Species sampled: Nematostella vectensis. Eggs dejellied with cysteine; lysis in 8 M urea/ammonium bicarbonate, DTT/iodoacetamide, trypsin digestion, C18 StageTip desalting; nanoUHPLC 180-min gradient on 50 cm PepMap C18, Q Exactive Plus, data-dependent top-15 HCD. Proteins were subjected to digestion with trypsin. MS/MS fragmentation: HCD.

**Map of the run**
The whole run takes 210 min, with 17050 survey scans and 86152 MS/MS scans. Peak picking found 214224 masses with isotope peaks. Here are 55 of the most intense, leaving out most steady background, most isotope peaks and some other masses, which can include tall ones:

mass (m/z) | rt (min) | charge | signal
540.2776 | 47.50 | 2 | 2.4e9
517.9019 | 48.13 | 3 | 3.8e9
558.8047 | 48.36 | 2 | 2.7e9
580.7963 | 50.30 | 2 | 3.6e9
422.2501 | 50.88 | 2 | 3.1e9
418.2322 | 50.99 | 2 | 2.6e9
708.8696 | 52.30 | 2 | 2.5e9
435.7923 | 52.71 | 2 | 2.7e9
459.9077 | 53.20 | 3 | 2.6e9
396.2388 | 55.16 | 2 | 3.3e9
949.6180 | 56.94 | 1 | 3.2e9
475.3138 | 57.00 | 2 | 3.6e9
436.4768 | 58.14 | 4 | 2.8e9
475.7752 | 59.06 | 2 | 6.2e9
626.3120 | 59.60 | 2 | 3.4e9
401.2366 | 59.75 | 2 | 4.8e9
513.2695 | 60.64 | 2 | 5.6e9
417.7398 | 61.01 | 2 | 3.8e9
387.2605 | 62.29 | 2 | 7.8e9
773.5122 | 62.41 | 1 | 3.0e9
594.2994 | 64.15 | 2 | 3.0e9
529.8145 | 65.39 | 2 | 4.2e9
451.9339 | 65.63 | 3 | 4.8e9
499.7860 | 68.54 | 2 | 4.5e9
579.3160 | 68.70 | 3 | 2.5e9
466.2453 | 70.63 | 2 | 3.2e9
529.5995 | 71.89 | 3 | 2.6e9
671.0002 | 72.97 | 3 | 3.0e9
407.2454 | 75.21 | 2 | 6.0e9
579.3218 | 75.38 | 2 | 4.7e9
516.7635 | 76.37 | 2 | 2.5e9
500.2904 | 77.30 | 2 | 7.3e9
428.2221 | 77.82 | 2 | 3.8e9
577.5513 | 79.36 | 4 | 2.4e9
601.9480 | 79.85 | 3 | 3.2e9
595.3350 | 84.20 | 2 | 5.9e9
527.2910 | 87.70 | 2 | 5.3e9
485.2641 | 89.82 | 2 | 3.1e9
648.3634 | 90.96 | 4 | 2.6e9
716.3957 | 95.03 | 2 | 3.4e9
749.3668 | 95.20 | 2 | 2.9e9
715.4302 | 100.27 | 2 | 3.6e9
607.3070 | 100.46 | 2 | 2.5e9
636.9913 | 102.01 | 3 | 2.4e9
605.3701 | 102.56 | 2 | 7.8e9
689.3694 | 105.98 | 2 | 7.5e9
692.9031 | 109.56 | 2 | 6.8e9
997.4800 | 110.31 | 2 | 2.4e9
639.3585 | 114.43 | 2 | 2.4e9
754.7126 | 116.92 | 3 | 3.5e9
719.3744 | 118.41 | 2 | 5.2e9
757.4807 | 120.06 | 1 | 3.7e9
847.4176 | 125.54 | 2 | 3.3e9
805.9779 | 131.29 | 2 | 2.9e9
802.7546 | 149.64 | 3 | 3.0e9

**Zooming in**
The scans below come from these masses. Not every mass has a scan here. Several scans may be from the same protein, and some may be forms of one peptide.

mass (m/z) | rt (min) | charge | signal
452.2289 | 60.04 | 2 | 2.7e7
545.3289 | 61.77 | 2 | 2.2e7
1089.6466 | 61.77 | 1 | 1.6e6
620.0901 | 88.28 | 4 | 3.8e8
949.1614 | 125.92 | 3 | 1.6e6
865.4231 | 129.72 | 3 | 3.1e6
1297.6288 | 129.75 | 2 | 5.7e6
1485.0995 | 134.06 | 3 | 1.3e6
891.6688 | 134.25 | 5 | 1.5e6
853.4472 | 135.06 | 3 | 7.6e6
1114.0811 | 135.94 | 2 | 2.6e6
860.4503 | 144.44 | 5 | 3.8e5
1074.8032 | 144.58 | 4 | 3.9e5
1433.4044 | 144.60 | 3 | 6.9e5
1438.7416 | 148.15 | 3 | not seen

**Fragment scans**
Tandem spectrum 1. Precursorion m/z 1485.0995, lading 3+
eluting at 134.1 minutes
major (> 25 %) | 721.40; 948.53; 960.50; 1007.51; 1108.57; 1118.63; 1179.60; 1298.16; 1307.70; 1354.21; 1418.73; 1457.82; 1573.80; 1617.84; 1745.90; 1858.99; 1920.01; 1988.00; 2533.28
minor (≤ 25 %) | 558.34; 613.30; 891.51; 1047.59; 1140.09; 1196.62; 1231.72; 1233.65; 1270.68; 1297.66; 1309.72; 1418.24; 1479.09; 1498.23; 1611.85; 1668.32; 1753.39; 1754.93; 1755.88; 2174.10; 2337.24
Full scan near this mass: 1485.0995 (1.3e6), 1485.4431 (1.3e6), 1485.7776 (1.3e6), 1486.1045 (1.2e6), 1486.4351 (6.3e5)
Peaks accounted for: 558.34 [y5] | 721.40 [y6 +Y] | 891.51 [y8 +GI] | 948.53 [y9 +G] | 1047.59 [y10 +V] | 1118.63 [y11 +A] | 1231.72 [y12 +I] | 1457.82 [y14 +PE] | 1617.84 [y15 +C(+57.02)] | 1745.90 [y16 +Q] | 1858.99 [y17 +I] | 1988.00 [y18 +E] | 2174.10 [y20 +SV] | 2533.28 [y23 +PVY] | 1007.51 [b8] | 1108.57 [b9 +T] | 1179.60 [b10 +A] | 1307.70 [b11 +K] | 1920.01 [b16] | 960.50 [b16++] | 1140.09 [b19++ +PVY] | 1297.66 [b22++ +SVE] | 1354.21 [b23++ +I] | 1418.24 [b24++ +Q] | 1498.23 [b25++ +C(+57.02)] | 1479.09 [parent-NH3+++] | 613.30 [internal PC(+57.02)LLE] | 1298.16 [b22++ isotope]
Peptide: RVLYAC(+57.02)MLTAKPC(+57.02)LLEPVYSVEIQC(+57.02)PEIAVGGIYGVLNR selected as M+1
Estimated confidence: 95%
From: a variant or close relative of Tr-type G domain-containing protein (NEMVEDRAFT_v1g162182, A7RSB9)

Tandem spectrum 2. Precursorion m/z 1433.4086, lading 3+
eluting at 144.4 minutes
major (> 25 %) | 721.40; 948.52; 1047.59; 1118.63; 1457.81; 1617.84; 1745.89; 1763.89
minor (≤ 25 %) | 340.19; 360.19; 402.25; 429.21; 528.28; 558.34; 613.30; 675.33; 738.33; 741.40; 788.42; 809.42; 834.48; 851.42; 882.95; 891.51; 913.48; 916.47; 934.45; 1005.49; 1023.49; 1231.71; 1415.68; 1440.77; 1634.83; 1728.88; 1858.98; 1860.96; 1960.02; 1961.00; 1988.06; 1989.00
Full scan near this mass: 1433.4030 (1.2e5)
Peaks accounted for: 402.25 [y3 +LNR] | 558.34 [y5 +GV] | 721.40 [y6 +Y] | 834.48 [y7 +I] | 891.51 [y8 +G] | 948.52 [y9 +G] | 1047.59 [y10 +V] | 1118.63 [y11 +A] | 1231.71 [y12 +I] | 1457.81 [y14 +PE] | 1617.84 [y15 +C(+57.02)] | 809.42 [y15++] | 1745.89 [y16 +Q] | 1858.98 [y17 +I] | 1961.00 [y35++] | 738.33 [b6] | 851.42 [b7 +L] | 1023.49 [b9 +TA] | 1634.83 [b14] | 1763.89 [b15 +E] | 1860.96 [b16 +P] | 1960.02 [b17 +V] | 1440.77 [y14-NH3] | 1728.88 [y16-NH3] | 934.45 [b8-H2O] | 1005.49 [b9-H2O] | 340.19 [internal LEP] | 360.19 [internal PVY] | 675.33 [internal PVYSVE]
Peptide: VLYAC(+57.02)MLTAKPC(+57.02)LLEPVYSVEIQC(+57.02)PEIAVGGIYGVLNR selected as M+2
Estimated confidence: 99%
From: a variant or close relative of Tr-type G domain-containing protein (NEMVEDRAFT_v1g162182, A7RSB9)

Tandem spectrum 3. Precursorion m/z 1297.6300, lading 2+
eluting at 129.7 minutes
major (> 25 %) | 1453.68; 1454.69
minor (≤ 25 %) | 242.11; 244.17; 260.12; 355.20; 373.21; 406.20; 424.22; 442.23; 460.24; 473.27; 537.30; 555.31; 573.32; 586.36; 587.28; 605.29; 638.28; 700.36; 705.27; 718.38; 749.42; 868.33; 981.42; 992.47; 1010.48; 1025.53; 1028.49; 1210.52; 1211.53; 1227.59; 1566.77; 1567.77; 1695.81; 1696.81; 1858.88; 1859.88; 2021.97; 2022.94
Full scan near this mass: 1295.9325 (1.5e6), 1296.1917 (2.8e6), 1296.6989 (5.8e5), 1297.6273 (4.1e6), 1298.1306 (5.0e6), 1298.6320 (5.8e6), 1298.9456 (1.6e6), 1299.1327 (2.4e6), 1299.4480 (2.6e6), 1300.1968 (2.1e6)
Peaks accounted for: 244.17 [y2 +PK] | 473.27 [y4 +TQ] | 586.36 [y5 +I] | 749.42 [y6 +Y] | 1025.53 [y8 +FE] | 1227.59 [y10 +SD] | 1453.68 [y12 +PE] | 1566.77 [y13 +L] | 1695.81 [y14 +E] | 1858.88 [y15 +Y] | 260.12 [b3 +STA] | 373.21 [b4 +I] | 460.24 [b5 +S] | 573.32 [b6 +L] | 1028.49 [b9 +YYE] | 242.11 [b3-H2O] | 355.20 [b4-H2O] | 442.23 [b5-H2O] | 555.31 [b6-H2O] | 718.38 [b7-H2O] | 1010.48 [b9-H2O] | 705.27 [internal PESDFE] | 1454.69 [y12 isotope] | 1567.77 [y13 isotope] | 1696.81 [y14 isotope] | 1859.88 [y15 isotope]
Peptide: STAISLYYELPESDFEYITQPK
Estimated confidence: 99%
From: Tr-type G domain-containing protein (NEMVEDRAFT_v1g162182, A7RSB9)

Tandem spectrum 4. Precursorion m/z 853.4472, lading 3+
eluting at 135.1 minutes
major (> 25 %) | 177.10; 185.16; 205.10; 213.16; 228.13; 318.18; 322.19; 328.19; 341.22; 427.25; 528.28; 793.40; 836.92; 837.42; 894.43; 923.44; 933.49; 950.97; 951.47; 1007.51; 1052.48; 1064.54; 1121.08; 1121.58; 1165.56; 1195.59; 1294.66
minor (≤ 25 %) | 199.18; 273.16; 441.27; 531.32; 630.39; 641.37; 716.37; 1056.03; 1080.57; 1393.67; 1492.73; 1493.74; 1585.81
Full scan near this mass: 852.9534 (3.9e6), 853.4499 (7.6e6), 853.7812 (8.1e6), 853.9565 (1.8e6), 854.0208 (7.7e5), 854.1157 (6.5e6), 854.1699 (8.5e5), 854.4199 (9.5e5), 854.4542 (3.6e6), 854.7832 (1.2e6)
Peaks accounted for: 531.32 [y5] | 630.39 [y6 +V] | 933.49 [y9 +SSE] | 1080.57 [y10 +F] | 1195.59 [y11 +D] | 1294.66 [y12 +V] | 716.37 [y13++ +H] | 1585.81 [y15 +PG] | 793.40 [y15++] | 836.92 [y16++ +S] | 894.43 [y17++ +D] | 950.97 [y18++ +I] | 1007.51 [y19++ +L] | 1064.54 [y20++ +N] | 1121.08 [y21++ +I] | 205.10 [b2 +GF] | 318.18 [b3 +L] | 528.28 [b5-NH3] | 641.37 [b6-NH3] | 1056.03 [b20-H2O++] | 177.10 [a2] | 228.13 [internal IN] | 341.22 [internal LIN] | 837.42 [y16++ isotope] | 951.47 [y18++ isotope] | 1121.58 [y21++ isotope]
Peptide: GFLINLIDSPGHVDFSSEVTAALR
Estimated confidence: 99%
From: Tr-type G domain-containing protein (NEMVEDRAFT_v1g162182, A7RSB9)
Probably co-isolated: VIVDILENQLMDFR/2 at m/z 852.95, with 213.16 [b2] | 322.19 [y2] | 427.25 [b4] | 923.44 [y7] | 1052.48 [y8] | 1165.56 [y9] | 1393.67 [y11]

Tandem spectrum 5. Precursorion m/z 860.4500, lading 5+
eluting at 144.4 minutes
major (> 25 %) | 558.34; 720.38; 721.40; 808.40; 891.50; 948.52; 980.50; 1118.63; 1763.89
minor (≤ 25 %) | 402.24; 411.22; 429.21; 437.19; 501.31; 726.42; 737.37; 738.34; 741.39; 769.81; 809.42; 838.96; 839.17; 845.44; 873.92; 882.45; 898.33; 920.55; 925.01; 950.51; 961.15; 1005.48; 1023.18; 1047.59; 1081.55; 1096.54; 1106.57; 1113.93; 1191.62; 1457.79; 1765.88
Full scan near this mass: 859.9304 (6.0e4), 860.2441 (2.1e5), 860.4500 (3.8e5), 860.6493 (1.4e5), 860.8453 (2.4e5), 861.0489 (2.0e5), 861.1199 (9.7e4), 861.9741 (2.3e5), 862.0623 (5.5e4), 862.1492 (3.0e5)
Peaks accounted for: 402.24 [y3 +LNR] | 501.31 [y4 +V] | 558.34 [y5 +G] | 721.40 [y6 +Y] | 891.50 [y8 +GI] | 948.52 [y9 +G] | 1047.59 [y10 +V] | 1118.63 [y11 +A] | 1457.79 [y14 +PEI] | 809.42 [y15++ +C(+57.02)] | 738.34 [b6] | 1763.89 [b15] | 882.45 [b15++] | 980.50 [b17++ +PV] | 1005.48 [b9-H2O] | 873.92 [b15-NH3++] | 1096.54 [b19-H2O++] | 411.22 [internal PEIA]
Peptide: VLYAC(+57.02)MLTAKPC(+57.02)LLEPVYSVEIQC(+57.02)PEIAVGGIYGVLNR selected as M+2
Estimated confidence: 90%
From: a variant or close relative of Tr-type G domain-containing protein (NEMVEDRAFT_v1g162182, A7RSB9)

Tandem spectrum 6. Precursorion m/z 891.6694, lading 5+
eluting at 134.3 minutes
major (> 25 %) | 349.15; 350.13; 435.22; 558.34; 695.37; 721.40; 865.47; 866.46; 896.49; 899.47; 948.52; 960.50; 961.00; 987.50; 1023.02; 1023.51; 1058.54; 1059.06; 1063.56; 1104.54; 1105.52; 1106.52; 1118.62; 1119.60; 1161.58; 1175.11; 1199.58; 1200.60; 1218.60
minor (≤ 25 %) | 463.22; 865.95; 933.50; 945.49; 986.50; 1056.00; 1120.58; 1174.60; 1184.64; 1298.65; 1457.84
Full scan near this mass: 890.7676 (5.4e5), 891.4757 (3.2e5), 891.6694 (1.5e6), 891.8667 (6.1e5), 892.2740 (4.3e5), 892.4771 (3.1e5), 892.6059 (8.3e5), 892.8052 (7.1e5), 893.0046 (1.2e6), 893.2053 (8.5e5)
Peaks accounted for: 558.34 [y5] | 721.40 [y6 +Y] | 948.52 [y9 +GGI] | 1118.62 [y11 +AV] | 1457.84 [y14 +PEI] | 960.50 [b16++] | 1058.54 [b18++ +PV] | 1161.58 [b10-H2O] | 1174.60 [b20-H2O++] | 1175.11 [b20-NH3++] | 961.00 [b16++ isotope]
Peptide: RVLYAC(+57.02)MLTAKPC(+57.02)LLEPVYSVEIQC(+57.02)PEIAVGGIYGVLNR selected as M+2
Estimated confidence: 60%
From: a variant or close relative of Tr-type G domain-containing protein (NEMVEDRAFT_v1g162182, A7RSB9), if the peptide is right

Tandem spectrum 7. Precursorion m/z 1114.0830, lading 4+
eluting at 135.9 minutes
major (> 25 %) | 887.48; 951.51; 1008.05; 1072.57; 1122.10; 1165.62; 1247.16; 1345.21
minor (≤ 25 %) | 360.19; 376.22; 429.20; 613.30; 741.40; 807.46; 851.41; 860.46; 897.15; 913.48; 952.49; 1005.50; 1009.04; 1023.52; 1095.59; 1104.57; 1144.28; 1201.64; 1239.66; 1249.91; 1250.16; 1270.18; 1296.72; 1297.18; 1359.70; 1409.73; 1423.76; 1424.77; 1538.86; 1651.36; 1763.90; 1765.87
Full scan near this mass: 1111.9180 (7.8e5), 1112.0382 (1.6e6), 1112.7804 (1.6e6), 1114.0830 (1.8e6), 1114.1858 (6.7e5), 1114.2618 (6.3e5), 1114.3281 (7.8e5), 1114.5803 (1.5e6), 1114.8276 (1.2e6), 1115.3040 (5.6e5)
Peaks accounted for: 807.46 [y15++] | 887.48 [y16++ +C(+57.02)] | 951.51 [y17++ +Q] | 1008.05 [y18++ +I] | 1072.57 [y19++ +E] | 1122.10 [y20++ +V] | 1165.62 [y21++ +S] | 1247.16 [y22++ +Y] | 1345.21 [y24++ +PV] | 897.15 [y24+++] | 1409.73 [y25++ +E] | 1651.36 [y29++] | 1359.70 [y36+++] | 376.22 [b3 +VLY] | 851.41 [b7] | 1763.90 [b15] | 1005.50 [b9-H2O] | 360.19 [internal PVY]
Peptide: VLYAC(+57.02)MLTAKPC(+57.02)LLEPVYSVEIQC(+57.02)PEIAVGGIYGVLNRR selected as M+1
Estimated confidence: 90%
From: a variant or close relative of Tr-type G domain-containing protein (NEMVEDRAFT_v1g162182, A7RSB9)

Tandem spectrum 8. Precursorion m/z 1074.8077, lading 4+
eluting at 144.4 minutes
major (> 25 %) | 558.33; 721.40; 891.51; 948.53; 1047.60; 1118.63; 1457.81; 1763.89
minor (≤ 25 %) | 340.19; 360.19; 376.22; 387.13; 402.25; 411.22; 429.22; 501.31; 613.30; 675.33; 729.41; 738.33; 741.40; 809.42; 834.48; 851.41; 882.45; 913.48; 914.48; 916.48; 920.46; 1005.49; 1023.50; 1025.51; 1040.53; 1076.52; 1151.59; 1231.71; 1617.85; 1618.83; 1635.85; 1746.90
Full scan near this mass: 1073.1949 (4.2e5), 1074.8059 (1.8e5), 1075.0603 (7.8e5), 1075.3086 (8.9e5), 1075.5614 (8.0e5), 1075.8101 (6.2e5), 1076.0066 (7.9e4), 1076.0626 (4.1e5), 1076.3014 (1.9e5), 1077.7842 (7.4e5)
Peaks accounted for: 402.25 [y3 +LNR] | 501.31 [y4 +V] | 558.33 [y5 +G] | 721.40 [y6 +Y] | 834.48 [y7 +I] | 891.51 [y8 +G] | 948.53 [y9 +G] | 1047.60 [y10 +V] | 1118.63 [y11 +A] | 1231.71 [y12 +I] | 1457.81 [y14 +PE] | 729.41 [y14++] | 1617.85 [y15 +C(+57.02)] | 809.42 [y15++] | 376.22 [b3 +VLY] | 738.33 [b6 +AC(+57.02)M] | 851.41 [b7 +L] | 1023.50 [b9 +TA] | 1151.59 [b10 +K] | 1763.89 [b15] | 882.45 [b15++] | 1005.49 [b9-H2O] | 340.19 [internal LEP] | 360.19 [internal PVY] | 387.13 [internal C(+57.02)PE] | 411.22 [internal PEIA] | 613.30 [internal PC(+57.02)LLE]
Peptide: VLYAC(+57.02)MLTAKPC(+57.02)LLEPVYSVEIQC(+57.02)PEIAVGGIYGVLNR
Estimated confidence: 90%
From: a variant or close relative of Tr-type G domain-containing protein (NEMVEDRAFT_v1g162182, A7RSB9)

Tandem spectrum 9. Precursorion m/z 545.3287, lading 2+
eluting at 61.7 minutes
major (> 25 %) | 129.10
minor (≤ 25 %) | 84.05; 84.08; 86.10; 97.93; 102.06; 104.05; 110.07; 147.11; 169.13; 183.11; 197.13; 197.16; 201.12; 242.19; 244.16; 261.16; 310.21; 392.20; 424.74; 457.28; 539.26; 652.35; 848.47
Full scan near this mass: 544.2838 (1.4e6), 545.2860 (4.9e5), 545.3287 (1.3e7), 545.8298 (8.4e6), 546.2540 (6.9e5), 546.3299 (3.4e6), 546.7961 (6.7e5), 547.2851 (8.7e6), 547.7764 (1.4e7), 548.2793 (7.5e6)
Peaks accounted for: 147.11 [y1 +K] | 261.16 [y2 +N] | 392.20 [y3 +M] | 539.26 [y4 +F] | 652.35 [y5 +L] | 848.47 [y7 +PV] | 424.74 [y7++] | 242.19 [b2 +IK] | 129.10 [y1-H2O] | 310.21 [internal PVL] | 457.28 [internal PVLF] | 84.08 [imm K-NH3] | 86.10 [imm L/I] | 104.05 [imm M]
Peptide: IKPVLFMNK
Estimated confidence: 99%
From: Tr-type G domain-containing protein (NEMVEDRAFT_v1g162182, A7RSB9)

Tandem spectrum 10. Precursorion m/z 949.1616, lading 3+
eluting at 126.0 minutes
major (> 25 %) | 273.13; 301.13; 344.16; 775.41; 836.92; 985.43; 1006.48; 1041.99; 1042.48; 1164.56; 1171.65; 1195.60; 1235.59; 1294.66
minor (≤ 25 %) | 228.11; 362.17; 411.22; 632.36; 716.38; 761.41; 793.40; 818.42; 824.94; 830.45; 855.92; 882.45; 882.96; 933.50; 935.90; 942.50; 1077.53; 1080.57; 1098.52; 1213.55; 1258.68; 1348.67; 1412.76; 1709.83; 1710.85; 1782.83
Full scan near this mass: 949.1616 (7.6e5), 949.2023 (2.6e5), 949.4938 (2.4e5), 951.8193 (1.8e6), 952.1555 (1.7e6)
Peaks accounted for: 933.50 [y9] | 1080.57 [y10 +F] | 1195.60 [y11 +D] | 1294.66 [y12 +V] | 793.40 [y15++ +PGH] | 836.92 [y16++ +S] | 830.45 [b7] | 1171.65 [b10 +LID] | 1258.68 [b11 +S] | 1412.76 [b13 +PG] | 775.41 [b14++ +H] | 824.94 [b15++ +V] | 882.45 [b16++ +D] | 1098.52 [b20-H2O++] | 942.50 [parent-H2O+++] | 362.17 [internal VDF] | 882.96 [b16++ isotope]
Peptide: ERGFLINLIDSPGHVDFSSEVTAALR selected as M+2
Estimated confidence: 90%
From: Tr-type G domain-containing protein (NEMVEDRAFT_v1g162182, A7RSB9)

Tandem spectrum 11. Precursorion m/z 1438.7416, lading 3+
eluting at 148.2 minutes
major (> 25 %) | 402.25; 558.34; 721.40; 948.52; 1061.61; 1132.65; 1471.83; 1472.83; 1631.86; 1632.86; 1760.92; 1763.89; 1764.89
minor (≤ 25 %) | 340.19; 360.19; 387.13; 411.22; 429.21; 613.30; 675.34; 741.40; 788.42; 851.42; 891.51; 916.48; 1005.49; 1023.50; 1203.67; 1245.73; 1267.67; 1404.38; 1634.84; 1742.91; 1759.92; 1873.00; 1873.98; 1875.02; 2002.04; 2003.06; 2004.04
Peaks accounted for: 402.25 [y3 +LNR] | 558.34 [y5 +GV] | 721.40 [y6 +Y] | 891.51 [y8 +GI] | 948.52 [y9 +G] | 2004.04 [y18] | 851.42 [b7] | 1023.50 [b9 +TA] | 1634.84 [b14] | 1763.89 [b15 +E] | 1005.49 [b9-H2O] | 340.19 [internal LEP] | 360.19 [internal PVY] | 613.30 [internal PC(+57.02)LLE] | 675.34 [internal PVYSVE] | 1764.89 [b15 isotope]
Peptide: VLYAC(+57.02)MLTAKPC(+57.02)LLEPVYSVEIQC(+57.02)P(+15.99)EIAVGGIYGVLNR selected as M+2
Estimated confidence: 60%
Close rivals: VLYAC(+57.02)MLTAKPC(+57.02)LLEP(+15.99)VYSVEIQC(+57.02)PEIAVGGIYGVLNR selected as M+2 [30%]
Positional isomers that this scan does not fully resolve.
From: a variant or close relative of Tr-type G domain-containing protein (NEMVEDRAFT_v1g162182, A7RSB9)

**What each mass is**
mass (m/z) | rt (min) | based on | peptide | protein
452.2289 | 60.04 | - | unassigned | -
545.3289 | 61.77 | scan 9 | IKPVLFMNK | Tr-type G domain-containing protein (A7RSB9)
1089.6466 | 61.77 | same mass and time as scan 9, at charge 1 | IKPVLFMNK | Tr-type G domain-containing protein (A7RSB9)
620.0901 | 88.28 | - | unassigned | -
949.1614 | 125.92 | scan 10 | ERGFLINLIDSPGHVDFSSEVTAALR selected as M+2 | Tr-type G domain-containing protein (A7RSB9)
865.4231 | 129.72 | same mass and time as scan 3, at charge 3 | STAISLYYELPESDFEYITQPK | Tr-type G domain-containing protein (A7RSB9)
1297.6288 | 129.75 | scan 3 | STAISLYYELPESDFEYITQPK | Tr-type G domain-containing protein (A7RSB9)
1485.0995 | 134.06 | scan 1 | RVLYAC(+57.02)MLTAKPC(+57.02)LLEPVYSVEIQC(+57.02)PEIAVGGIYGVLNR selected as M+1 | a variant or close relative of Tr-type G domain-containing protein (A7RSB9)
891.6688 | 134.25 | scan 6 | RVLYAC(+57.02)MLTAKPC(+57.02)LLEPVYSVEIQC(+57.02)PEIAVGGIYGVLNR selected as M+2 (uncertain) | a variant or close relative of Tr-type G domain-containing protein (A7RSB9), if the peptide is right
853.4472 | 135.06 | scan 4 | GFLINLIDSPGHVDFSSEVTAALR | Tr-type G domain-containing protein (A7RSB9)
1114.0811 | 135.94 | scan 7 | VLYAC(+57.02)MLTAKPC(+57.02)LLEPVYSVEIQC(+57.02)PEIAVGGIYGVLNRR selected as M+1 | a variant or close relative of Tr-type G domain-containing protein (A7RSB9)
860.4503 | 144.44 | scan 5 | VLYAC(+57.02)MLTAKPC(+57.02)LLEPVYSVEIQC(+57.02)PEIAVGGIYGVLNR selected as M+2 | a variant or close relative of Tr-type G domain-containing protein (A7RSB9)
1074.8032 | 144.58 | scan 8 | VLYAC(+57.02)MLTAKPC(+57.02)LLEPVYSVEIQC(+57.02)PEIAVGGIYGVLNR | a variant or close relative of Tr-type G domain-containing protein (A7RSB9)
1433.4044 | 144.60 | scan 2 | VLYAC(+57.02)MLTAKPC(+57.02)LLEPVYSVEIQC(+57.02)PEIAVGGIYGVLNR selected as M+2 | a variant or close relative of Tr-type G domain-containing protein (A7RSB9)
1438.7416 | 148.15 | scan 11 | VLYAC(+57.02)MLTAKPC(+57.02)LLEPVYSVEIQC(+57.02)P(+15.99)EIAVGGIYGVLNR selected as M+2 (site uncertain) | a variant or close relative of Tr-type G domain-containing protein (A7RSB9)

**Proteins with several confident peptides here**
- Scans 1, 2, 3, 4, 5, 7, 8, 9, 10 and 11: 7 peptides of Tr-type G domain-containing protein (NEMVEDRAFT_v1g162182, A7RSB9) or of its close relatives. Scan 6 may belong here too.